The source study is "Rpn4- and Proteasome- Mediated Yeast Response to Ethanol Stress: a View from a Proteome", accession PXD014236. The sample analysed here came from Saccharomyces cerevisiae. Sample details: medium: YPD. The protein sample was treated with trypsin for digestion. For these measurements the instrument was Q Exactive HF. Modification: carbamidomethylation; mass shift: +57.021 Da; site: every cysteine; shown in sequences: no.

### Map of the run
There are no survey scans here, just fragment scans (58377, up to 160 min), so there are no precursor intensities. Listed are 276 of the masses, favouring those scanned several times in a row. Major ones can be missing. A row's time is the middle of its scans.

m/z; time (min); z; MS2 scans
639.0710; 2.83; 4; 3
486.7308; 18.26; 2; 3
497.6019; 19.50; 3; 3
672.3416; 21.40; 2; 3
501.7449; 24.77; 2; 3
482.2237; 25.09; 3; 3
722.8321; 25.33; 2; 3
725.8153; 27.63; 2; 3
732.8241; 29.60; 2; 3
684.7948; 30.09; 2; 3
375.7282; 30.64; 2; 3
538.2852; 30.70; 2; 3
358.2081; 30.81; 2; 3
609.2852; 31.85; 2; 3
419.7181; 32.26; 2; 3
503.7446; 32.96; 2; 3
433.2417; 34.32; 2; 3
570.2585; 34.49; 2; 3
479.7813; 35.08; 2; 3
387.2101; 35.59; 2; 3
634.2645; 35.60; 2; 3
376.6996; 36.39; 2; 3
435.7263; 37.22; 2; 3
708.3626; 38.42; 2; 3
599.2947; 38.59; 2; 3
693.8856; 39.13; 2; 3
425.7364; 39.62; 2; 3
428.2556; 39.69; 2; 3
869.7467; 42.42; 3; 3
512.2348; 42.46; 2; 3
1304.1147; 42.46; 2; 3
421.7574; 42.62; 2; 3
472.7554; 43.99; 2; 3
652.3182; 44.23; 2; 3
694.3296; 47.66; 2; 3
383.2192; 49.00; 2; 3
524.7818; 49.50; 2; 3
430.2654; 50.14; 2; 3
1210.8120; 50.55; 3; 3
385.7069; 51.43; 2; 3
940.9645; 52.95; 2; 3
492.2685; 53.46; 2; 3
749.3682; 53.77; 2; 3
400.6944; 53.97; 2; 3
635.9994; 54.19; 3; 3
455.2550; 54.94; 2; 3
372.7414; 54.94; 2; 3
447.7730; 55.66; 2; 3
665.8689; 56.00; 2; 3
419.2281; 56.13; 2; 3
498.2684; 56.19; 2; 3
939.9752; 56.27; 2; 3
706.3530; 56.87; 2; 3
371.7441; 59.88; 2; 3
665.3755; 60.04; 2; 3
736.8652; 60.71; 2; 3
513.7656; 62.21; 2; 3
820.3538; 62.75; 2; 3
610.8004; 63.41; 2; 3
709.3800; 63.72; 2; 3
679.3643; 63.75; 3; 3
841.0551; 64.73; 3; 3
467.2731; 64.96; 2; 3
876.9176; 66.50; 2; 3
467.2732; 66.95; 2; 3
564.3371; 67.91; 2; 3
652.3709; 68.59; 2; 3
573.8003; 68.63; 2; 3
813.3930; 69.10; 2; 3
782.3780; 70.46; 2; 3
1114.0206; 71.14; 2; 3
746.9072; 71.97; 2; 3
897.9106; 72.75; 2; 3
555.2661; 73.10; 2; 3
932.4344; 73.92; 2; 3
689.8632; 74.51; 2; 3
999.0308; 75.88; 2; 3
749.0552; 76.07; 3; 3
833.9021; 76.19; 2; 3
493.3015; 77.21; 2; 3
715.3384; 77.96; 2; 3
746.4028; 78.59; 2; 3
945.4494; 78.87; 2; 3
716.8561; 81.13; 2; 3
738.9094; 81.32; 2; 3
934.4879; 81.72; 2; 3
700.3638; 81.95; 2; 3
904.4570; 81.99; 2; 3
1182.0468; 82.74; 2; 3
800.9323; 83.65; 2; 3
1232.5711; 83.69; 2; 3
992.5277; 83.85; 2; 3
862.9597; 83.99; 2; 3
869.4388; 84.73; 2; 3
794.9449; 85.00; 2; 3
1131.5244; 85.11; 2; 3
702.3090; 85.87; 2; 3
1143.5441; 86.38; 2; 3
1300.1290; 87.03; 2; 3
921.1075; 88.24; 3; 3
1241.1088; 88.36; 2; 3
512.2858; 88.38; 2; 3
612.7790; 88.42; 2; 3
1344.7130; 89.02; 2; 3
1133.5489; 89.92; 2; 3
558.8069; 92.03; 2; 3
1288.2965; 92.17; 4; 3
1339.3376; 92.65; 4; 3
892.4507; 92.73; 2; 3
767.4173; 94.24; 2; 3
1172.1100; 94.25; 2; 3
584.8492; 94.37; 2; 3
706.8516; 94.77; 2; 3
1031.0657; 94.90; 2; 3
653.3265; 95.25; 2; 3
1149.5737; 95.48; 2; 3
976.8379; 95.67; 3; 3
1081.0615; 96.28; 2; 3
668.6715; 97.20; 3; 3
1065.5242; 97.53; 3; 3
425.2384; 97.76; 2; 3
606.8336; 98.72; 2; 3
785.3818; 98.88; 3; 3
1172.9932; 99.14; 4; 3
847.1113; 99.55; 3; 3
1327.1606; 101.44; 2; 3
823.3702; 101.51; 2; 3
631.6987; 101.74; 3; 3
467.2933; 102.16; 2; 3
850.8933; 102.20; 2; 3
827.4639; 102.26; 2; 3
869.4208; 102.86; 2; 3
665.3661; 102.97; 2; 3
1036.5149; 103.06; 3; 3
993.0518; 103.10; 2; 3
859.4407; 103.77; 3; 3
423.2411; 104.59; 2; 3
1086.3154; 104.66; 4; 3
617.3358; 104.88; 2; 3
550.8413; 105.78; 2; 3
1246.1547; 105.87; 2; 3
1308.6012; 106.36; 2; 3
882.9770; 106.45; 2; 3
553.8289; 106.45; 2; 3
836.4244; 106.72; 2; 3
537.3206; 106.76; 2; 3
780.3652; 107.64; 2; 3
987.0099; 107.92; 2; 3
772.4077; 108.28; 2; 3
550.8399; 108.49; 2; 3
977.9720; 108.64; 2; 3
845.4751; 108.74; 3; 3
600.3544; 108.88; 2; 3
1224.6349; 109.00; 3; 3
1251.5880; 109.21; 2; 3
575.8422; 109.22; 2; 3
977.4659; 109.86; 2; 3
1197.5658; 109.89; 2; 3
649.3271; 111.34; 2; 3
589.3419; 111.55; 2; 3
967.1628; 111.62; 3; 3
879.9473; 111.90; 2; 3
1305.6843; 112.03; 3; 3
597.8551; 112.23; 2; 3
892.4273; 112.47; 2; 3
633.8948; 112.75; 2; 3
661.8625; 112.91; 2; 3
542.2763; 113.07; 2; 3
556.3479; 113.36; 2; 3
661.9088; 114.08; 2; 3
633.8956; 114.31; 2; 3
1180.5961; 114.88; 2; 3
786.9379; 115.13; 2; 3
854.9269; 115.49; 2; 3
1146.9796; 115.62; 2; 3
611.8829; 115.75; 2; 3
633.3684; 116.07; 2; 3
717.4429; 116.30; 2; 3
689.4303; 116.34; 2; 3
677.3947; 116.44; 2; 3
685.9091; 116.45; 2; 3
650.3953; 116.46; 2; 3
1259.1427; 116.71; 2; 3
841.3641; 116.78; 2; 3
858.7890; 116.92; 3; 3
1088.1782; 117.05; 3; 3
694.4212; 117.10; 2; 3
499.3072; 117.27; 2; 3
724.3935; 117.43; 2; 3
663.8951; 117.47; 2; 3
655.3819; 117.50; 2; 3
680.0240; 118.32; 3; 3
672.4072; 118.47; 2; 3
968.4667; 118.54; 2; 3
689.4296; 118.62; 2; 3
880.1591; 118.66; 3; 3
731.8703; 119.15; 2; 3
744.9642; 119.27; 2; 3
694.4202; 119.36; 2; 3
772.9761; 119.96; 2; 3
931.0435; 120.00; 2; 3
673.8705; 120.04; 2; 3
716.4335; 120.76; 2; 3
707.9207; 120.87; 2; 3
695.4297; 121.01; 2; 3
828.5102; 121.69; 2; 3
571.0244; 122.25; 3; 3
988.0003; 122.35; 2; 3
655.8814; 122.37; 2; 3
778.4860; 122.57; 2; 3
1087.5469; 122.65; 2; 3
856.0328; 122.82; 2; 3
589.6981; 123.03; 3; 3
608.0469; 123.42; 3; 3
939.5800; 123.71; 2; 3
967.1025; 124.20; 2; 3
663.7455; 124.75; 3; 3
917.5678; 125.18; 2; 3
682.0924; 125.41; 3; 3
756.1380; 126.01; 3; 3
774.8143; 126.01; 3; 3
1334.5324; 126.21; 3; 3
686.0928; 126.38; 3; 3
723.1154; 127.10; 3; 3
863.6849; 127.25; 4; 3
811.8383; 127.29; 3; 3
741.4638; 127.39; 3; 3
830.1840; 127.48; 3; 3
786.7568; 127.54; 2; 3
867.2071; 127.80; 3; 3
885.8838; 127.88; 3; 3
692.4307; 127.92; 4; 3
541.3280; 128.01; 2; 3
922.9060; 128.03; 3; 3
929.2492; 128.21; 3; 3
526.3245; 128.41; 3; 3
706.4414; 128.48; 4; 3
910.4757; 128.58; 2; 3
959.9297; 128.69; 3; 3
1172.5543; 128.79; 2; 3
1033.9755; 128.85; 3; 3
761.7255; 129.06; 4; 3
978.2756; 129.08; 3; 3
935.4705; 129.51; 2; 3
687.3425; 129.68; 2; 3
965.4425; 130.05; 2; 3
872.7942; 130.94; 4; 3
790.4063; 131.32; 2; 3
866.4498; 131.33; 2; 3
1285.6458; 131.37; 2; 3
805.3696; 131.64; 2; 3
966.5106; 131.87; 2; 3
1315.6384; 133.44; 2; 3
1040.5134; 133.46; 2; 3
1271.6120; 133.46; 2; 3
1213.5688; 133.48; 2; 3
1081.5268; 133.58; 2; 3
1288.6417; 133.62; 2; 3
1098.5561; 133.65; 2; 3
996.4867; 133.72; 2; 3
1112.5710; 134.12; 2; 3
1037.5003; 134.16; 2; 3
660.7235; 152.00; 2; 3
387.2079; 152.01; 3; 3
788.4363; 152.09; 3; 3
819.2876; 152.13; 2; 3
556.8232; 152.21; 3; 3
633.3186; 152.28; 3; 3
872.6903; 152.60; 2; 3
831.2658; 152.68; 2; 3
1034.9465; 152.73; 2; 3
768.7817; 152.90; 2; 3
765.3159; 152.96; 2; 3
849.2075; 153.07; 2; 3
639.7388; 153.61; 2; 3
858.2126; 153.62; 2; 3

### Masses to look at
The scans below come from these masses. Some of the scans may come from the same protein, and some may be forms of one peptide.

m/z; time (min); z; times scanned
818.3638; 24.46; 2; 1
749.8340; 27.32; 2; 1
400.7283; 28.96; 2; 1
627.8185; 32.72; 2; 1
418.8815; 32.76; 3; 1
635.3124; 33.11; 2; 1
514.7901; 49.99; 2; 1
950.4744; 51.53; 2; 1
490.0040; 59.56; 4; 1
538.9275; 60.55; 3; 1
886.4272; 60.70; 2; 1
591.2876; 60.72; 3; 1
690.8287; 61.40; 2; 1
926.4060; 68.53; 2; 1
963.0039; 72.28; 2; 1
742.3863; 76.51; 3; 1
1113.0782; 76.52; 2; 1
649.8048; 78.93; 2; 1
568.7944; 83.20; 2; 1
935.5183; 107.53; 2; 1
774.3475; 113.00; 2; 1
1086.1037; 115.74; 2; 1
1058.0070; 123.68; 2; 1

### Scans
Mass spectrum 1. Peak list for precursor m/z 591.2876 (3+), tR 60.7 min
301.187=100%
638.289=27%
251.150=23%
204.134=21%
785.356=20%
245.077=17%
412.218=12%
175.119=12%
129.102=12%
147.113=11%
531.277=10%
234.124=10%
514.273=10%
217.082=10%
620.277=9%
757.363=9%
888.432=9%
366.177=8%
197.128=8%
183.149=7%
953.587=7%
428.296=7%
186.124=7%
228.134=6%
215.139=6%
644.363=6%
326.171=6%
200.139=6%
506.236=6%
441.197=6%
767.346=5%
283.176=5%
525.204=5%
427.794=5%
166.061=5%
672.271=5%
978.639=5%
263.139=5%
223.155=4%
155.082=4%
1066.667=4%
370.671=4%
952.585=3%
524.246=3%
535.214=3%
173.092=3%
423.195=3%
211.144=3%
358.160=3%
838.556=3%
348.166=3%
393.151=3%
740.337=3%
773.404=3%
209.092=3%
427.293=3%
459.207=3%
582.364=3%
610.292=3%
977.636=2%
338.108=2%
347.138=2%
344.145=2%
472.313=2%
Peak identities:
147.113 → y1+ +K
204.134 → y2+ +G
301.187 → y3+ +P
531.277 → y5+ +TE
644.363 → y6+ +I
773.404 → y7+ +E
888.432 → y8+ +D
251.150 → b2+ +LH
366.177 → b3+ +D
423.195 → b4+ +G
524.246 → b5+ +T
638.289 → b6+ +N
785.356 → b7+ +F
129.102 → y1-H2O+
186.124 → y2-H2O+
283.176 → y3-H2O+
412.218 → y4-H2O+
348.166 → b3-H2O+
506.236 → b5-H2O+
620.277 → b6-H2O+
767.346 → b7-H2O+
223.155 → a2+
610.292 → a6+
757.363 → a7+
155.082 → internal-PG
197.128 → internal-IT-H2O
215.139 → internal-IT
217.082 → internal-DE-CO
245.077 → internal-DE
344.145 → internal-VDE
358.160 → internal-DEI
459.207 → internal-DEIT
Sequence: LHDGTNFVDEITEPGK
Confidence in the match: 0.99
Next best: nothing close

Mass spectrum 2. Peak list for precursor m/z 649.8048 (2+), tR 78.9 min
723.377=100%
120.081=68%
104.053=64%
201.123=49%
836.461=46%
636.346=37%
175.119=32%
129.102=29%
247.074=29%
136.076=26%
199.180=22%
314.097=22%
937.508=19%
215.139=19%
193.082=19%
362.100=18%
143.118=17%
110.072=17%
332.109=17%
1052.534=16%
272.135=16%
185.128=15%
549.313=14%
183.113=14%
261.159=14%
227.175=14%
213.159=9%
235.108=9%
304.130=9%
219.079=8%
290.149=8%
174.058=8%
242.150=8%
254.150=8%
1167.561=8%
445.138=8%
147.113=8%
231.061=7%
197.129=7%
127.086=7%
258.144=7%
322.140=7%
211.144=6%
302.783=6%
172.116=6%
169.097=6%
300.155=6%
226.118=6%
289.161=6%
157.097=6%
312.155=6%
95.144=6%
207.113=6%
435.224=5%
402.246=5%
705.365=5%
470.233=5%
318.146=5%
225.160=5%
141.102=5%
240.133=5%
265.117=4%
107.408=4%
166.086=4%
Peak identities:
175.119 → y1+ +R
289.161 → y2+ +N
402.246 → y3+ +L
549.313 → y4+ +F
636.346 → y5+ +S
723.377 → y6+ +S
836.461 → y7+ +L
937.508 → y8+ +T
1052.534 → y9+ +D
1167.561 → y10+ +N(deam)
247.074 → b2+ +MN(deam)
362.100 → b3+ +D
272.135 → y2-NH3+
705.365 → y6-H2O+
445.138 → b4-H2O+
219.079 → a2+
183.113 → internal-LS-H2O
197.129 → internal-TL-H2O
201.123 → internal-LS
207.113 → internal-SF-CO
215.139 → internal-TL
231.061 → internal-N(deam)D
235.108 → internal-SF
261.159 → internal-FL
304.130 → internal-SSF-H2O
314.097 → internal-N(deam)DT-H2O
322.140 → internal-SSF
332.109 → internal-N(deam)DT
435.224 → internal-LSSF
104.053 → Imm-M
120.081 → Imm-F
Sequence: MN(deam)DTLSSFLNR
Confidence in the match: 0.99
Next best: nothing close

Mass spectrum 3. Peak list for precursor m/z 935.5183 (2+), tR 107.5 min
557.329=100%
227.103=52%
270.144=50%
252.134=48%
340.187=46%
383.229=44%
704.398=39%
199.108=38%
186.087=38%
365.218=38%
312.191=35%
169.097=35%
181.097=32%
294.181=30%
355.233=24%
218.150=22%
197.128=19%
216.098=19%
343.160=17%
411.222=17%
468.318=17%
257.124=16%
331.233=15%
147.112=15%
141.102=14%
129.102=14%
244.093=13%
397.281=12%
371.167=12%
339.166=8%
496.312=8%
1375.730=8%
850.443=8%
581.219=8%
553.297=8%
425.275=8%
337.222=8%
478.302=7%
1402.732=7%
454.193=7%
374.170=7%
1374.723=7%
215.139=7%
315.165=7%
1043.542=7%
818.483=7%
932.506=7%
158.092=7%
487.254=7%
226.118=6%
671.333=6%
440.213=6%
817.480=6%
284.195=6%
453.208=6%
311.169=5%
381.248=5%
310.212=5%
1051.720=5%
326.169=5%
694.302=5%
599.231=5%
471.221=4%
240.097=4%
Peak identities:
147.112 → y1+ +K
218.150 → y2+ +A
331.233 → y3+ +L
557.329 → y5+ +PE
704.398 → y6+ +F
817.480 → y7+ +I
932.506 → y8+ +D
1374.723 → y12+
169.097 → b2+ +AP
270.144 → b3+ +T
383.229 → b4+ +L
496.312 → b5+ +I
129.102 → y1-H2O+
1043.542 → y9-NH3+
252.134 → b3-H2O+
365.218 → b4-H2O+
478.302 → b5-H2O+
141.102 → a2+
355.233 → a4+
468.318 → a5+
181.097 → internal-PT-H2O
197.128 → internal-TL-H2O
199.108 → internal-PT
215.139 → internal-TL
216.098 → internal-SQ
227.103 → internal-PE
244.093 → internal-QD
294.181 → internal-PTL-H2O
312.191 → internal-PTL
315.165 → internal-SQV
340.187 → internal-PEL
343.160 → internal-VQD
374.170 → internal-FPE
411.222 → internal-PELA
425.275 → internal-PTLI
471.221 → internal-QVQD
487.254 → internal-IFPE
1375.730 → y12+ M+1
Sequence: APTLISQVQDIFPELAK
Confidence in the match: 0.99
Next best: nothing close

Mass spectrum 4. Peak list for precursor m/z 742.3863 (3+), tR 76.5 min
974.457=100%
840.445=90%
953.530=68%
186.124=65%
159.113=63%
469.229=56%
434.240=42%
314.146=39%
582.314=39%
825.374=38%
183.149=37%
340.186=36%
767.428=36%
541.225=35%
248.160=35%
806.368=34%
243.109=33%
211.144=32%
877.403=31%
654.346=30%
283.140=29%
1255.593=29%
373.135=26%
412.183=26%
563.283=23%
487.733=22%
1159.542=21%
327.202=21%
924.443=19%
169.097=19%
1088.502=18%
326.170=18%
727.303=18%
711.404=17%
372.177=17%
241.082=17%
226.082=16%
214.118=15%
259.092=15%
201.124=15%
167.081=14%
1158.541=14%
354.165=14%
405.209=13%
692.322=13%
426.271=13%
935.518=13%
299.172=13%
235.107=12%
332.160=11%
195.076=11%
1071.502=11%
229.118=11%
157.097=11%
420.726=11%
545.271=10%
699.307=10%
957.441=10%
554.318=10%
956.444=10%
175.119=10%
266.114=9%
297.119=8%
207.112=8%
Peak identities:
248.160 → y2+ +TK
434.240 → y3+ +W
563.283 → y4+ +E
692.322 → y5+ +E
806.368 → y6+ +N
877.403 → y7+ +A
974.457 → y8+ +P
487.733 → y8++
1088.502 → y9+ +N
1159.542 → y10+ +A
711.404 → b7+
840.445 → b8+ +E
420.726 → b8++
953.530 → b9+ +L
545.271 → y4-H2O+
956.444 → y8-H2O+
1255.593 → y11-NH3+
169.097 → b2-H2O+
935.518 → b9-H2O+
159.113 → a2+
157.097 → internal-VG
183.149 → internal-PI-CO
186.124 → internal-GK
211.144 → internal-PI
241.082 → internal-EE-H2O
259.092 → internal-EE
283.140 → internal-ANP
299.172 → internal-LAN
340.186 → internal-PIE
354.165 → internal-IEE-H2O
372.177 → internal-IEE
373.135 → internal-NEE
412.183 → internal-PANE
469.229 → internal-PIEE
541.225 → internal-PANEE
582.314 → internal-PIEEL
727.303 → internal-PANEEW
957.441 → y8-H2O+ M+1
Sequence: SVGKPIEELLANPANEEWTK
Confidence in the match: 0.99
Next best: nothing close

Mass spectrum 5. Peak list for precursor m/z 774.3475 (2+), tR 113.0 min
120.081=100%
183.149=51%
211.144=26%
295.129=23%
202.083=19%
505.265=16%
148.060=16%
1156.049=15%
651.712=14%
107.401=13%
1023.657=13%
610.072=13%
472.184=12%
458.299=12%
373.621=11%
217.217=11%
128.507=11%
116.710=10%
Peak identities:
148.060 → y1+ +E
295.129 → y2+ +F
505.265 → y4+ +PL
202.083 → b2+ +SN
183.149 → internal-PL-CO
211.144 → internal-PL
120.081 → Imm-F
Sequence: SNYDTDVFTPLFE
Confidence in the match: 0.90
Next best: nothing close

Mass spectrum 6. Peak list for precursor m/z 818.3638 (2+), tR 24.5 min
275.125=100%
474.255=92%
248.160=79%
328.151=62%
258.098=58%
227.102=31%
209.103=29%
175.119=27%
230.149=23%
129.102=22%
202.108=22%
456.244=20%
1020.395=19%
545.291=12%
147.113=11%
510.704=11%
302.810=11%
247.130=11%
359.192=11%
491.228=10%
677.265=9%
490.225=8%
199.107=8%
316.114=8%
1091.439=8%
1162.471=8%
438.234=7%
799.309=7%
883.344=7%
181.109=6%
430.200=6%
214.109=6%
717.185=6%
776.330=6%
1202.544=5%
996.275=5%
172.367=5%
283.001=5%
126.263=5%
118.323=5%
Peak identities:
147.113 → y1+ +K
248.160 → y2+ +T
474.255 → y4+ +PE
545.291 → y5+ +A
275.125 → b2+ +HH
677.265 → b6+
776.330 → b7+ +V
1020.395 → b9+ +ED
510.704 → b9++
1091.439 → b10+ +A
1162.471 → b11+ +A
129.102 → y1-H2O+
230.149 → y2-H2O+
359.192 → y3-H2O+
456.244 → y4-H2O+
328.151 → b3-H2O+
247.130 → a2+
181.109 → internal-HA-CO
199.107 → internal-PE-CO
209.103 → internal-HA
227.102 → internal-PE
316.114 → internal-EDA
Sequence: HHATDDVEDAAPETK
Confidence in the match: 0.99
Next best: nothing close

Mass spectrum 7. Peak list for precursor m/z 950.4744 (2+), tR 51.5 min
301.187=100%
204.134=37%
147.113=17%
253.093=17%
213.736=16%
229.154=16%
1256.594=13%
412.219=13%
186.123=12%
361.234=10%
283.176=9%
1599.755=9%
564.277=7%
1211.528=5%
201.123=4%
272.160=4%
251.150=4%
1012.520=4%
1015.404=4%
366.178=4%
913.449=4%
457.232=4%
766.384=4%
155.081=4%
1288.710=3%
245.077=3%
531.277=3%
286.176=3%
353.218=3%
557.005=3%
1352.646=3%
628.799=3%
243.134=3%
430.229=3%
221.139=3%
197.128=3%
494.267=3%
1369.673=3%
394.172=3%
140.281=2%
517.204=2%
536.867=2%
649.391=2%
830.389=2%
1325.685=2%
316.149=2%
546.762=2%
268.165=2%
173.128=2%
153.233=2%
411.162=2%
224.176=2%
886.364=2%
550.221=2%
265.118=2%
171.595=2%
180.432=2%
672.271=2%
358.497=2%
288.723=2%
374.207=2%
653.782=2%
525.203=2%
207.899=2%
Relative to scan 1, the neutral mass is about 128.09 Da heavier. Shared peaks include scan 1's y1+, y2+, y3+ and y5+. Shifted by that mass: scan 1's b3+ to 494.267 (b4+ here), b6+ to 766.384 (b7+ here), b7+ to 913.449 (b8+ here).
Peak identities:
147.113 → y1+ +K
204.134 → y2+ +G
301.187 → y3+ +P
430.229 → y4+ +E
531.277 → y5+ +T
494.267 → b4+
766.384 → b7+ +GTN
913.449 → b8+ +F
457.232 → b8++
1012.520 → b9+ +V
564.277 → b10++ +D
1256.594 → b11+ +E
628.799 → b11++
1369.673 → b12+ +I
1599.755 → b14+ +TE
186.123 → y2-H2O+
283.176 → y3-H2O+
412.219 → y4-H2O+
224.176 → b2-H2O+
361.234 → b3-H2O+
1352.646 → b12-NH3+
155.081 → internal-PG
243.134 → internal-EI
245.077 → internal-DE
251.150 → internal-LH
253.093 → internal-HD
366.178 → internal-LHD
411.162 → internal-HDGT
Sequence: KLHDGTNFVDEITEPGK
Confidence in the match: 0.99
Next best: nothing close

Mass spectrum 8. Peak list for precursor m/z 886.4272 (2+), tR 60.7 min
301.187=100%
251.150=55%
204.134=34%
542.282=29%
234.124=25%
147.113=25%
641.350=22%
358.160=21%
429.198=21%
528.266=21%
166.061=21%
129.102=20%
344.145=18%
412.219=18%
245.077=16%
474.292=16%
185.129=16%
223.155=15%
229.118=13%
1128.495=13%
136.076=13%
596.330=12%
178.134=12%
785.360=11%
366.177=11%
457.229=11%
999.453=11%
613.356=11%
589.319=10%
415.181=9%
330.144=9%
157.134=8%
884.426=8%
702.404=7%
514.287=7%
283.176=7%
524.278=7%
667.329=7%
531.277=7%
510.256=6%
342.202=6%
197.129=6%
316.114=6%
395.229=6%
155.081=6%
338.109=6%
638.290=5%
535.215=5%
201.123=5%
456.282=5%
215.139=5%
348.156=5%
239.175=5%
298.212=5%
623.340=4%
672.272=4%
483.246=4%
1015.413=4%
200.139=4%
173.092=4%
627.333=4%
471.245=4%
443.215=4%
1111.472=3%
Same neutral mass as scan 1, in a different charge state and at about the same time. The peaks in common include that scan's b2+, b3+, b6+, b7+, y1+, y2+, y3+ and y5+.
Peak identities:
147.113 → y1+ +K
204.134 → y2+ +G
301.187 → y3+ +P
531.277 → y5+ +TE
251.150 → b2+ +LH
366.177 → b3+ +D
638.290 → b6+ +GTN
785.360 → b7+ +F
884.426 → b8+ +V
999.453 → b9+ +D
1128.495 → b10+ +E
129.102 → y1-H2O+
283.176 → y3-H2O+
412.219 → y4-H2O+
627.333 → y6-NH3+
1111.472 → b10-NH3+
223.155 → a2+
344.145 → internal-VDE
358.160 → internal-DEI
457.229 → internal-VDEI
Sequence: LHDGTNFVDEITEPGK
Confidence in the match: 0.99
Next best: nothing close

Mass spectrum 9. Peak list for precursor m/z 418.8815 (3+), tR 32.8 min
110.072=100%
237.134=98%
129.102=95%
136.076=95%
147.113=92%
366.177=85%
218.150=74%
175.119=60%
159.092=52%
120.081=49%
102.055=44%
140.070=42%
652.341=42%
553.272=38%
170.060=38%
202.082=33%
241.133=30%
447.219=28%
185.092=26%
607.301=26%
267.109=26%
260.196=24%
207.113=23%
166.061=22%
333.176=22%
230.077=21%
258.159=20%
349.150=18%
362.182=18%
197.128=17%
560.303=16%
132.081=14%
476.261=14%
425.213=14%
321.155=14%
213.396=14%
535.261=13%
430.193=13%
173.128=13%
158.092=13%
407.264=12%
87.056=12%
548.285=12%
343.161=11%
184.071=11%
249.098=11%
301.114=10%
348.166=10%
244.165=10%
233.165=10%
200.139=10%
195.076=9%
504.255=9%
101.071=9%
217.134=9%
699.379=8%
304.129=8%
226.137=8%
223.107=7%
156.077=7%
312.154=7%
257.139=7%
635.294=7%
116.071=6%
Peak identities:
147.113 → y1+ +K
218.150 → y2+ +A
333.176 → y3+ +D
447.219 → y4+ +N
560.303 → y5+ +L
237.134 → b2+ +VH
366.177 → b3+ +E
129.102 → y1-H2O+
200.139 → y2-H2O+
430.193 → y4-NH3+
548.285 → b5-H2O+
301.114 → internal-NDA
343.161 → internal-LND
87.056 → Imm-N
102.055 → Imm-E
110.072 → Imm-H
Sequence: VHELSELNDAK
Confidence in the match: 0.99
Next best: nothing close

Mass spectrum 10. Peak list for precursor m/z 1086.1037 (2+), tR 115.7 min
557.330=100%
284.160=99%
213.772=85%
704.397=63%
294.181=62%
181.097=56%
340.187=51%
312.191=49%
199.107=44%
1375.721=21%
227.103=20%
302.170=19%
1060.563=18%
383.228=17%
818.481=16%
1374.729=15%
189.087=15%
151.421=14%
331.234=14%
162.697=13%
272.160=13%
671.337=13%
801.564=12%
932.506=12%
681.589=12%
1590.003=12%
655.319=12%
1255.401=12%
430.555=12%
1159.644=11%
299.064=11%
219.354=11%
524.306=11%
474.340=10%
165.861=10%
Relative to scan 3, the neutral mass is about 301.17 Da heavier. Shared peaks include scan 3's y3+, y5+, y6+, y8+ and y12+.
Peak identities:
331.234 → y3+ +LAK
557.330 → y5+ +PE
704.397 → y6+ +F
932.506 → y8+ +DI
1060.563 → y9+ +Q
1159.644 → y10+ +V
1374.729 → y12+ +SQ
189.087 → b2+ +ST
302.170 → b3+ +L
284.160 → b3-H2O+
294.181 → internal-PTL-H2O
312.191 → internal-PTL
340.187 → internal-PEL
383.228 → internal-TLAP
1375.721 → y12+ M+1
Sequence: STLAPTLISQVQDIFPELAK
Confidence in the match: 0.90
Next best: nothing close

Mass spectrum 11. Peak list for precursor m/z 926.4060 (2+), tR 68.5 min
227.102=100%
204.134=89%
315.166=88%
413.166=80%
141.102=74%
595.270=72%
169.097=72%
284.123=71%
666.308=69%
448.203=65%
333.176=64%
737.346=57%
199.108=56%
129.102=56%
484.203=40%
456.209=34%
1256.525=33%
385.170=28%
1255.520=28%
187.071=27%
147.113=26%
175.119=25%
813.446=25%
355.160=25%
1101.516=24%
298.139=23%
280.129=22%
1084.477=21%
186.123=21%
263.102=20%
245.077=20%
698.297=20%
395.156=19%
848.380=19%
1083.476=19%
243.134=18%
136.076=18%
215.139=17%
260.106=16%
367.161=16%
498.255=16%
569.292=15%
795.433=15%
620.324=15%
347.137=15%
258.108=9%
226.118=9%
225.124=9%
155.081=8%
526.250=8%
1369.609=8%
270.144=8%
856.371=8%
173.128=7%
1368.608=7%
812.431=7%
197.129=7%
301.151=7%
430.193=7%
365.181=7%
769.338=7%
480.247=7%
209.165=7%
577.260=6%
Peak identities:
147.113 → y1+ +K
204.134 → y2+ +G
333.176 → y3+ +E
448.203 → y4+ +D
595.270 → y5+ +F
666.308 → y6+ +A
737.346 → y7+ +A
1083.476 → y10+ +SMQ
1255.520 → y12+ +GD
1368.608 → y13+ +L
169.097 → b2+ +AP
298.139 → b3+ +E
355.160 → b4+ +G
484.203 → b5+ +E
769.338 → b8+ +LGD
856.371 → b9+ +S
129.102 → y1-H2O+
186.123 → y2-H2O+
315.166 → y3-H2O+
430.193 → y4-H2O+
577.260 → y5-H2O+
848.380 → y8-NH3+
280.129 → b3-H2O+
141.102 → a2+
270.144 → a3+
456.209 → a5+
187.071 → internal-EG
199.108 → internal-PE-CO
215.139 → internal-EL-CO
225.124 → internal-EL-H2O
227.102 → internal-PE
243.134 → internal-EL
245.077 → internal-DE
260.106 → internal-MQ
263.102 → internal-FD
284.123 → internal-PEG
347.137 → internal-SMQ
413.166 → internal-PEGE
526.250 → internal-PEGEL
1084.477 → y10+ M+1
1256.525 → y12+ M+1
1369.609 → y13+ M+1
Sequence: APEGELGDSMQAAFDEGK
Confidence in the match: 0.99
Next best: nothing close

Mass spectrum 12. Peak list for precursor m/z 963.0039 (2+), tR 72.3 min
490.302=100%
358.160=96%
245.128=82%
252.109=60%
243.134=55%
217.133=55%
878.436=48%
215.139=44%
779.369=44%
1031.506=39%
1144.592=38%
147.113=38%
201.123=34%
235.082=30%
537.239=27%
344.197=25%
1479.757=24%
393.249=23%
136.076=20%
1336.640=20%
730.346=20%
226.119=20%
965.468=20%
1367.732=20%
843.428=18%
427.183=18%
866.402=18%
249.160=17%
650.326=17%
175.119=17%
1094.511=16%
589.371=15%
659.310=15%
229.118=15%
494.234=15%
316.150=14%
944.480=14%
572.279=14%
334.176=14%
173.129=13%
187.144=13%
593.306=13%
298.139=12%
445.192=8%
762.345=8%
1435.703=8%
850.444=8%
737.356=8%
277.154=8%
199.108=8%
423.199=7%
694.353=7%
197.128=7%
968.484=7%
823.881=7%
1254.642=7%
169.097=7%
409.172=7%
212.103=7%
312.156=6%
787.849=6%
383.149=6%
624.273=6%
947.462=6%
Peak identities:
147.113 → y1+ +K
393.249 → y3+ +FV
490.302 → y4+ +P
589.371 → y5+ +V
1367.732 → y12+
243.134 → b2+ +LE
358.160 → b3+ +D
1094.511 → b10+
1336.640 → b12+ +LE
1435.703 → b13+ +V
215.139 → a2+
298.139 → internal-DLS-H2O
316.150 → internal-DLS
344.197 → internal-VPF
423.199 → internal-PSTH
445.192 → internal-EDLS
494.234 → internal-HNLE
537.239 → internal-PSTHN
650.326 → internal-PSTHNL
Sequence: LEDLSPSTHNLEVPFVK
Confidence in the match: 0.95
Next best: nothing close

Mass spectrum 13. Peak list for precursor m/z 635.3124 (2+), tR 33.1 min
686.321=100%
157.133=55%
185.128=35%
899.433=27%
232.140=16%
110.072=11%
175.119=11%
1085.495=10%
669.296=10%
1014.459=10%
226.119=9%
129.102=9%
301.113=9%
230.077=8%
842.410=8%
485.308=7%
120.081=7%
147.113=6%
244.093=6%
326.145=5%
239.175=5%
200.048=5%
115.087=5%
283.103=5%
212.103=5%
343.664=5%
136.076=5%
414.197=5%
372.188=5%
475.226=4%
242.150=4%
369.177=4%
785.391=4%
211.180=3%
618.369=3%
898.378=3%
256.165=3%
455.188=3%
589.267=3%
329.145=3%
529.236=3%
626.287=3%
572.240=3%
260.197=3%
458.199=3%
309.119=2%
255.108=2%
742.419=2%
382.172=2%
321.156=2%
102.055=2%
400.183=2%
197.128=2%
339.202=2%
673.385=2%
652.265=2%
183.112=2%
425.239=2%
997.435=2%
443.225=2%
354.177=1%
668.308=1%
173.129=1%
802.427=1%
Peak identities:
175.119 → y1+ +R
232.140 → y2+ +G
475.226 → y4+ +NE
589.267 → y5+ +N
686.321 → y6+ +P
343.664 → y6++
785.391 → y7+ +V
842.410 → y8+ +G
899.433 → y9+ +G
1014.459 → y10+ +D
1085.495 → y11+ +A
185.128 → b2+ +AL
256.165 → b3+ +A
458.199 → y4-NH3+
572.240 → y5-NH3+
668.308 → y6-H2O+
669.296 → y6-NH3+
997.435 → y10-NH3+
157.133 → a2+
197.128 → internal-VP
212.103 → internal-PN
230.077 → internal-DGG
244.093 → internal-NE
283.103 → internal-NEG-H2O
301.113 → internal-NEG
326.145 → internal-PNN
329.145 → internal-DGGV
455.188 → internal-PNNE
102.055 → Imm-E
Sequence: ALADGGVPNNEGR
Confidence in the match: 0.99
Next best: nothing close

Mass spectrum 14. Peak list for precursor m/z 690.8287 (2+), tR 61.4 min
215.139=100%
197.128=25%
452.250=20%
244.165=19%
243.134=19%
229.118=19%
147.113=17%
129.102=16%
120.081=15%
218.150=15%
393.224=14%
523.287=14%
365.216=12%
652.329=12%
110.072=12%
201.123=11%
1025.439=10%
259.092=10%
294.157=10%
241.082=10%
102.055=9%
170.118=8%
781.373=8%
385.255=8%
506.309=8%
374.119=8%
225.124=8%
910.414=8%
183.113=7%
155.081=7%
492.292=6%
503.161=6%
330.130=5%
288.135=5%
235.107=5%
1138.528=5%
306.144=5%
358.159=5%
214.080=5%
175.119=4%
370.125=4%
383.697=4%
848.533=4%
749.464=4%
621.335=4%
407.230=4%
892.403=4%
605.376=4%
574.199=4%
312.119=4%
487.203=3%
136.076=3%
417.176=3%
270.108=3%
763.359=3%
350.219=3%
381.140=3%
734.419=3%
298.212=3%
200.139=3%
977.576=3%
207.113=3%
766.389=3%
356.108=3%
Peak identities:
147.113 → y1+ +K
218.150 → y2+ +A
365.216 → y3+ +F
452.250 → y4+ +S
523.287 → y5+ +A
652.329 → y6+ +E
781.373 → y7+ +E
910.414 → y8+ +E
1025.439 → y9+ +D
1138.528 → y10+ +L
243.134 → b2+ +EI
129.102 → y1-H2O+
200.139 → y2-H2O+
201.123 → y2-NH3+
763.359 → y7-H2O+
892.403 → y8-H2O+
225.124 → b2-H2O+
102.055 → a1+
215.139 → a2+
207.113 → internal-SF-CO
229.118 → internal-LD
235.107 → internal-SF
241.082 → internal-EE-H2O
259.092 → internal-EE
288.135 → internal-ASF-H2O
306.144 → internal-ASF
312.119 → internal-EEA-H2O
330.130 → internal-EEA
356.108 → internal-DEE-H2O
358.159 → internal-LDE
374.119 → internal-DEE
487.203 → internal-LDEE
503.161 → internal-DEEE
120.081 → Imm-F
Sequence: EILDEEEASFAK
Confidence in the match: 0.99
Next best: nothing close

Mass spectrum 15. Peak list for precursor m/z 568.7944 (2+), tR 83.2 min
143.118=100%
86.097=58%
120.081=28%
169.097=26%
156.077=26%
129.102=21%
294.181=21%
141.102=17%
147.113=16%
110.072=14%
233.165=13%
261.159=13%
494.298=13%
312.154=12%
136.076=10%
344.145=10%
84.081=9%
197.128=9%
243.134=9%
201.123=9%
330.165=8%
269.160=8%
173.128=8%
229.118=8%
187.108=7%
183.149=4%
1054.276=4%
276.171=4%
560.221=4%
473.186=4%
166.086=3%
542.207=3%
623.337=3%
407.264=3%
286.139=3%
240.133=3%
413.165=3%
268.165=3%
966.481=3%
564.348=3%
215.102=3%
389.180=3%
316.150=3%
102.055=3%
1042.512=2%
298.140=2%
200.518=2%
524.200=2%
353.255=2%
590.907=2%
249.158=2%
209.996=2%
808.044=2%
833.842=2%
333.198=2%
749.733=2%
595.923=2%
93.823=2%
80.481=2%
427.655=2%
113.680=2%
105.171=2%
Peak identities:
147.113 → y1+ +K
294.181 → y2+ +F
407.264 → y3+ +L
494.298 → y4+ +S
623.337 → y5+ +E
966.481 → y8+ +DDL
286.139 → b3+ +AVD
129.102 → y1-H2O+
276.171 → y2-H2O+
143.118 → a2+
173.128 → internal-SL-CO
187.108 → internal-VD-CO
201.123 → internal-SL
215.102 → internal-VD
229.118 → internal-DL
233.165 → internal-LF-CO
243.134 → internal-LE
261.159 → internal-LF
312.154 → internal-LES-H2O
330.165 → internal-LES
344.145 → internal-DDL
473.186 → internal-DDLE
84.081 → Imm-K-NH3
86.097 → Imm-L/I
102.055 → Imm-E
120.081 → Imm-F
Sequence: AVDDLESLFK
Confidence in the match: 0.95
Next best: nothing close

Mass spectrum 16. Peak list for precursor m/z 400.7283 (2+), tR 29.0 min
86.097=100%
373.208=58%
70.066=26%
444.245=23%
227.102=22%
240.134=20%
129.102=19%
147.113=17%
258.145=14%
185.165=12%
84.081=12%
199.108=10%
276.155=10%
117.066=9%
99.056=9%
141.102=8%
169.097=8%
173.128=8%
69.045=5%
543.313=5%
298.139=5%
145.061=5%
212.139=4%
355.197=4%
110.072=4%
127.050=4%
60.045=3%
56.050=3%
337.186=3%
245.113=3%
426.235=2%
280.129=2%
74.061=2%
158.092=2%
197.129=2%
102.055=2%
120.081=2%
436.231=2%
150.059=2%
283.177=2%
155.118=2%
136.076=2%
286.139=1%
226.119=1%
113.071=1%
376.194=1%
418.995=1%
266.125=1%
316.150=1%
Peak identities:
147.113 → y1+ +K
276.155 → y2+ +E
373.208 → y3+ +P
444.245 → y4+ +A
543.313 → y5+ +V
145.061 → b2+ +GS
258.145 → b3+ +L
129.102 → y1-H2O+
355.197 → y3-H2O+
426.235 → y4-H2O+
127.050 → b2-H2O+
240.134 → b3-H2O+
117.066 → a2+
141.102 → internal-AP-CO
169.097 → internal-AP
199.108 → internal-PE-CO
227.102 → internal-PE
280.129 → internal-APE-H2O
298.139 → internal-APE
60.045 → Imm-S
70.066 → Imm-P
84.081 → Imm-K-NH3
86.097 → Imm-L/I
102.055 → Imm-E
Sequence: GSLVAPEK
Confidence in the match: 0.99
Next best: nothing close

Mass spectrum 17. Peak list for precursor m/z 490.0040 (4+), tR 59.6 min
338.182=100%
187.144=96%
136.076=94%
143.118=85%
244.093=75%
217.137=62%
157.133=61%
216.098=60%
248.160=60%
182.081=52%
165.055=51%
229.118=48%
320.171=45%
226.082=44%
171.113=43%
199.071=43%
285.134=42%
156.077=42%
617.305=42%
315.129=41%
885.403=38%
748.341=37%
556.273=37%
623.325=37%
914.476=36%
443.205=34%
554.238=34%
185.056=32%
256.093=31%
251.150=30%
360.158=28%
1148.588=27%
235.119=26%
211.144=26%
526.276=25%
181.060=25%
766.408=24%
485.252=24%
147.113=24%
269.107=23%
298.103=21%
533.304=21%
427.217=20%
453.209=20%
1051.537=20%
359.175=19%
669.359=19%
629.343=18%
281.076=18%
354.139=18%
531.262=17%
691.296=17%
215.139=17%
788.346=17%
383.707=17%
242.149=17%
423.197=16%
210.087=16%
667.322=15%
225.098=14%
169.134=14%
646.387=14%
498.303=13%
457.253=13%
Peak identities:
147.113 → y1+ +K
248.160 → y2+ +T
498.303 → y4+ +HI
629.343 → y5+ +M
914.476 → y8+ +GLD
1051.537 → y9+ +H
526.276 → y9++
1148.588 → y10+ +P
623.325 → y11++ +P
244.093 → b2+ +NE
315.129 → b3+ +A
226.082 → b2-H2O+
298.103 → b3-NH3+
216.098 → a2+
242.149 → internal-ALG
360.158 → internal-LDM
423.197 → internal-HGLD
617.305 → internal-PPHGLD
Sequence: NEALGLNPPHGLDMHITK
Confidence in the match: 0.99
Next best: nothing close

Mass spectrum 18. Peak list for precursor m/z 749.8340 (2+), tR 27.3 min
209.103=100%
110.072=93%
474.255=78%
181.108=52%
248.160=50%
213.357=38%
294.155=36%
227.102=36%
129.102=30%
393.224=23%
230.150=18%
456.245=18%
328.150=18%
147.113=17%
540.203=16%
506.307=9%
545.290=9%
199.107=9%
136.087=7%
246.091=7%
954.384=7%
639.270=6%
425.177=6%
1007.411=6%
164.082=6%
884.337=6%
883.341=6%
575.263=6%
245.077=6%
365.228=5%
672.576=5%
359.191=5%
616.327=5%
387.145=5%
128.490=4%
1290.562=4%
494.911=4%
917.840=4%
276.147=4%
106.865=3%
Against scan 6, this peptide measures about 137.06 Da lighter. The peaks in common include that scan's y1+, y2+, y4+ and y5+. Moved by the same mass: scan 6's b6+ to 540.203 (b5+ here), b7+ to 639.270 (b6+ here), b9+ to 883.341 (b8+ here), b10+ to 954.384 (b9+ here).
Peak identities:
147.113 → y1+ +K
248.160 → y2+ +T
474.255 → y4+ +PE
545.290 → y5+ +A
616.327 → y6+ +A
1290.562 → y12+
209.103 → b2+ +HA
425.177 → b4+ +TD
540.203 → b5+ +D
639.270 → b6+ +V
883.341 → b8+ +ED
954.384 → b9+ +A
129.102 → y1-H2O+
230.150 → y2-H2O+
359.191 → y3-H2O+
456.245 → y4-H2O+
1007.411 → b10-H2O+
181.108 → a2+
199.107 → internal-PE-CO
227.102 → internal-PE
245.077 → internal-ED
328.150 → internal-PET
110.072 → Imm-H
884.337 → b8+ M+1
Sequence: HATDDVEDAAPETK
Confidence in the match: 0.99
Next best: nothing close

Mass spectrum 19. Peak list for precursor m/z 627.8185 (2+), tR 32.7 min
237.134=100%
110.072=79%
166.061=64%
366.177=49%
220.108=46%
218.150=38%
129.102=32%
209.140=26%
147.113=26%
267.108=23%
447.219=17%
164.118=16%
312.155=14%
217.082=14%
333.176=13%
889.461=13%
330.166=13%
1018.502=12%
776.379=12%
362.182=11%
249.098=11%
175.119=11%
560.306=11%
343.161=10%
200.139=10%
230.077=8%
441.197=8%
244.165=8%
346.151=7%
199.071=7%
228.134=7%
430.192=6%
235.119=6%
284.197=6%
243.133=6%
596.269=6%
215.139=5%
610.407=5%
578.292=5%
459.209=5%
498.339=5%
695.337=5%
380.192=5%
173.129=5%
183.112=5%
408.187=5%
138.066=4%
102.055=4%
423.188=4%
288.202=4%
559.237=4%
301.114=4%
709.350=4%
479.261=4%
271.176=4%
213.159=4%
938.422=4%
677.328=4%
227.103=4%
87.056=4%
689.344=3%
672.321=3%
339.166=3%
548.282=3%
Same neutral mass as scan 9, in a different charge state and at about the same time. Shared peaks include scan 9's b2+, b3+, y1+, y2+, y3+, y4+ and y5+.
Peak identities:
147.113 → y1+ +K
218.150 → y2+ +A
333.176 → y3+ +D
447.219 → y4+ +N
560.306 → y5+ +L
689.344 → y6+ +E
776.379 → y7+ +S
889.461 → y8+ +L
1018.502 → y9+ +E
237.134 → b2+ +VH
366.177 → b3+ +E
479.261 → b4+ +L
695.337 → b6+ +SE
129.102 → y1-H2O+
200.139 → y2-H2O+
430.192 → y4-NH3+
672.321 → y6-NH3+
548.282 → b5-H2O+
677.328 → b6-H2O+
339.166 → b6-H2O++
209.140 → a2+
199.071 → internal-SE-H2O
215.139 → internal-EL-CO
217.082 → internal-SE
228.134 → internal-LN
230.077 → internal-ND
243.133 → internal-EL
249.098 → internal-HE-H2O
267.108 → internal-HE
301.114 → internal-NDA
312.155 → internal-ELS-H2O
330.166 → internal-ELS
343.161 → internal-LND
362.182 → internal-HEL-H2O
380.192 → internal-HEL
459.209 → internal-ELSE
87.056 → Imm-N
102.055 → Imm-E
110.072 → Imm-H
Sequence: VHELSELNDAK
Confidence in the match: 0.99
Next best: nothing close

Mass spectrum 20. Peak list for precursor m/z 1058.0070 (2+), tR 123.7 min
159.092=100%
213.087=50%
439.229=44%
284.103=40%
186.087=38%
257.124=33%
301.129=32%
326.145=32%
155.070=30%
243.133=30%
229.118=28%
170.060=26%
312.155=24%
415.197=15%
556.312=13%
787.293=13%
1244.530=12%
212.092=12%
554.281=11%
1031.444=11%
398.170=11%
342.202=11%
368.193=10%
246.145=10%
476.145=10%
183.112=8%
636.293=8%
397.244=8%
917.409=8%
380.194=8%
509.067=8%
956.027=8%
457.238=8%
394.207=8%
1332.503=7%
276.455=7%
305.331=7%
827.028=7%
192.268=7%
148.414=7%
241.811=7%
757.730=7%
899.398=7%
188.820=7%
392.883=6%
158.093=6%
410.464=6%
Peak identities:
246.145 → y2+ +NL
186.087 → b2+ +NA
257.124 → b3+ +A
457.238 → b5+ +SL
556.312 → b6+ +V
1031.444 → b10+
229.118 → y2-NH3+
415.197 → y3-NH3+
326.145 → b4-H2O+
439.229 → b5-H2O+
899.398 → b9-NH3+
158.093 → a2+
213.087 → internal-DP
243.133 → internal-LE
301.129 → internal-WN
312.155 → internal-PDV
342.202 → internal-VLE
476.145 → internal-NMDD
554.281 → internal-PDVLE
159.092 → Imm-W
Sequence: NAASLVNMDDPDVLEVWNL
Confidence in the match: 0.90
Next best: nothing close

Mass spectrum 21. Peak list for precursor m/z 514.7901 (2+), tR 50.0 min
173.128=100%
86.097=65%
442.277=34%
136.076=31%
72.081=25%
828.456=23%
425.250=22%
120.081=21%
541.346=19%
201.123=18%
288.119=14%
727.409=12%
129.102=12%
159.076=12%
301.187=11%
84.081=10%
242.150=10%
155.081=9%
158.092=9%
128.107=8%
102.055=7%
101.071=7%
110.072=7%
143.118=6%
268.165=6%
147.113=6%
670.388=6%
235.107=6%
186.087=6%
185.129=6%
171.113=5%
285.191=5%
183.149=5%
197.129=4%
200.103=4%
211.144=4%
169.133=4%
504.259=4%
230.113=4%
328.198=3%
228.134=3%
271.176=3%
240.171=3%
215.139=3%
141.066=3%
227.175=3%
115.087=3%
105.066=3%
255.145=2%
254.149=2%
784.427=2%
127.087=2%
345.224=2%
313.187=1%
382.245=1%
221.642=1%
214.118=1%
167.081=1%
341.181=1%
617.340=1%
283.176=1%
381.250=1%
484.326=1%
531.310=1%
Peak identities:
345.224 → y3+ +GIR
442.277 → y4+ +P
541.346 → y5+ +V
271.176 → y5++
670.388 → y6+ +E
727.409 → y7+ +G
828.456 → y8+ +T
201.123 → b2+ +SI
158.092 → y1-NH3+
328.198 → y3-NH3+
425.250 → y4-NH3+
341.181 → b4-H2O+
173.128 → a2+
127.087 → internal-PG-CO
141.066 → internal-TG-H2O
143.118 → internal-GI-CO
155.081 → internal-PG
159.076 → internal-TG
169.133 → internal-VP-CO
171.113 → internal-GI
197.129 → internal-VP
215.139 → internal-IT
254.149 → internal-VPG
268.165 → internal-PGI
288.119 → internal-TGE
72.081 → Imm-V
86.097 → Imm-L/I
102.055 → Imm-E
Sequence: SITGEVPGIR
Confidence in the match: 0.99
Next best: nothing close

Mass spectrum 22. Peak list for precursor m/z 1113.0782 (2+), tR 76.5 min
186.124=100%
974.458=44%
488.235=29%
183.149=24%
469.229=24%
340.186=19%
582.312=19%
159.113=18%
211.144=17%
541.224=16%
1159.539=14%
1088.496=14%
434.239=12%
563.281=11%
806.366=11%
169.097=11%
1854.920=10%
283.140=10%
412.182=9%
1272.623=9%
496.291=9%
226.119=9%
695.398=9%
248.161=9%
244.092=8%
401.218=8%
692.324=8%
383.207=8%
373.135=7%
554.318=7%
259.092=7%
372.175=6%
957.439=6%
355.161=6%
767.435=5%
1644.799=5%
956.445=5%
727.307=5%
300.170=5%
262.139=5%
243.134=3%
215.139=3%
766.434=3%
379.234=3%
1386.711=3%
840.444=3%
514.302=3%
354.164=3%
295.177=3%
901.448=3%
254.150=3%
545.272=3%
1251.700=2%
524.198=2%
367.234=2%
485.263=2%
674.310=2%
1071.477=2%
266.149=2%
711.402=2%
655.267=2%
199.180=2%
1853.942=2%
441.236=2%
Same neutral mass as scan 4, at another charge and at about the same time. The peaks in common include scan 4's y2+, y3+, y4+, y5+, y6+, y8+, y9+ and y10+.
Peak identities:
248.161 → y2+ +TK
434.239 → y3+ +W
563.281 → y4+ +E
692.324 → y5+ +E
806.366 → y6+ +N
974.458 → y8+ +PA
1088.496 → y9+ +N
1159.539 → y10+ +A
1272.623 → y11+ +L
1853.942 → y16+
711.402 → b7+
840.444 → b8+ +E
1251.700 → b12+
545.272 → y4-H2O+
674.310 → y5-H2O+
956.445 → y8-H2O+
957.439 → y8-NH3+
1071.477 → y9-NH3+
169.097 → b2-H2O+
226.119 → b3-H2O+
159.113 → a2+
283.140 → internal-ANP
340.186 → internal-PIE
354.164 → internal-IEE-H2O
372.175 → internal-IEE
373.135 → internal-NEE
412.182 → internal-PANE
469.229 → internal-PIEE
485.263 → internal-IEEL
541.224 → internal-PANEE
582.312 → internal-PIEEL
695.398 → internal-PIEELL
727.307 → internal-PANEEW
Sequence: SVGKPIEELLANPANEEWTK
Confidence in the match: 0.99
Next best: nothing close

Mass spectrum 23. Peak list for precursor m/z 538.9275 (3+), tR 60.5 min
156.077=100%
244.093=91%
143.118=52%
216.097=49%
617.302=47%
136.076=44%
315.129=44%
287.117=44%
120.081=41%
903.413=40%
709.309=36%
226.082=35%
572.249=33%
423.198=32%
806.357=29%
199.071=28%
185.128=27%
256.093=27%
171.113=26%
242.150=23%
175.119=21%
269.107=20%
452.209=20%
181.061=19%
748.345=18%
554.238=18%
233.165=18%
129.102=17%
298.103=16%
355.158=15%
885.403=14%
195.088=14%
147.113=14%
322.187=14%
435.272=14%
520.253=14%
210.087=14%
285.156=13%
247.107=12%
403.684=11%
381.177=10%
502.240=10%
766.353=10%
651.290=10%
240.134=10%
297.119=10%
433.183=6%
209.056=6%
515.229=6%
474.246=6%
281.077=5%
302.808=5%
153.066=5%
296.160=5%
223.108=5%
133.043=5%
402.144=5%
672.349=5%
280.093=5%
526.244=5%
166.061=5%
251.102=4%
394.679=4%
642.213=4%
Against scan 17, the neutral mass is about 342.23 Da lighter. The peaks in common include scan 17's b2+ and b3+. Moved by the same mass, divided by the ion's charge: that scan's y4+ to 156.077 (y1+ here), y5+ to 287.117 (y2+ here), y8+ to 572.249 (y5+ here), y9+ to 709.309 (y6+ here), y9++ to 355.158 (y6++ here).
Peak identities:
156.077 → y1+ +H
287.117 → y2+ +M
402.144 → y3+ +D
515.229 → y4+ +L
572.249 → y5+ +G
709.309 → y6+ +H
355.158 → y6++
806.357 → y7+ +P
403.684 → y7++
903.413 → y8+ +P
452.209 → y8++
244.093 → b2+ +NE
315.129 → b3+ +A
269.107 → y2-H2O+
554.238 → y5-H2O+
394.679 → y7-H2O++
885.403 → y8-H2O+
226.082 → b2-H2O+
297.119 → b3-H2O+
298.103 → b3-NH3+
216.097 → a2+
143.118 → internal-LG-CO
171.113 → internal-LG
185.128 → internal-AL
195.088 → internal-HG
242.150 → internal-ALG
285.156 → internal-GLN
423.198 → internal-HGLD
520.253 → internal-PHGLD
617.302 → internal-PPHGLD
651.290 → internal-PHGLDM
Sequence: NEALGLNPPHGLDMH
Confidence in the match: 0.99
Next best: nothing close

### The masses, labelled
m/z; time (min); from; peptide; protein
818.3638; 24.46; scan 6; HHATDDVEDAAPETK; HSP30
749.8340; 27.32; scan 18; HATDDVEDAAPETK; HSP30
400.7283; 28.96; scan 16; GSLVAPEK; ALA1
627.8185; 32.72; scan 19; VHELSELNDAK; ALA1
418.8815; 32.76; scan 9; VHELSELNDAK; ALA1
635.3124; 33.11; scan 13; ALADGGVPNNEGR; ALA1
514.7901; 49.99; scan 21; SITGEVPGIR; HSP30
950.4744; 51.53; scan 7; KLHDGTNFVDEITEPGK; ALA1
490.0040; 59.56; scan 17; NEALGLNPPHGLDMHITK; HSP30
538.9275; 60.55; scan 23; NEALGLNPPHGLDMH; HSP30
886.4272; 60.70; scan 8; LHDGTNFVDEITEPGK; ALA1
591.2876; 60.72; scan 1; LHDGTNFVDEITEPGK; ALA1
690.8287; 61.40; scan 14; EILDEEEASFAK; ALA1
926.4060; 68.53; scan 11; APEGELGDSMQAAFDEGK; ANB1
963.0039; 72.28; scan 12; LEDLSPSTHNLEVPFVK; ANB1
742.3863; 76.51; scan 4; SVGKPIEELLANPANEEWTK; ALA1
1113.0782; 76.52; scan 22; SVGKPIEELLANPANEEWTK; ALA1
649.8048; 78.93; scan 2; MN(deam)DTLSSFLNR; HSP30
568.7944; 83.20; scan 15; AVDDLESLFK; ALA1
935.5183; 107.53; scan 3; APTLISQVQDIFPELAK; ALA1
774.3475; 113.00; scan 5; SNYDTDVFTPLFE; ALA1
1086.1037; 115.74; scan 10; STLAPTLISQVQDIFPELAK; ALA1
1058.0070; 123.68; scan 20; NAASLVNMDDPDVLEVWNL; ALA1

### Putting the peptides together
- Scans 1, 3, 4, 5, 7, 8, 9, 10, 13, 14, 15, 16, 19, 20 and 22: 12 peptides of Alanine--tRNA ligase, mitochondrial (ALA1, P40825). These scans cover residues 228-246, 285-297, 337-349, 377-396, 403-414, 500-510, 531-547, 647-654, 719-738 and 969-978 of its 983 residues.
- Scans 2, 6, 17, 18, 21 and 23: 6 peptides of 30 kDa heat shock protein (HSP30, P25619). These scans cover residues 1-29, 106-115 and 288-302 of its 332 residues.
- Scans 11 and 12: 2 peptides of Eukaryotic translation initiation factor 5A-2 (ANB1, P19211). These scans cover residues 70-86 and 115-132 of its 157 residues.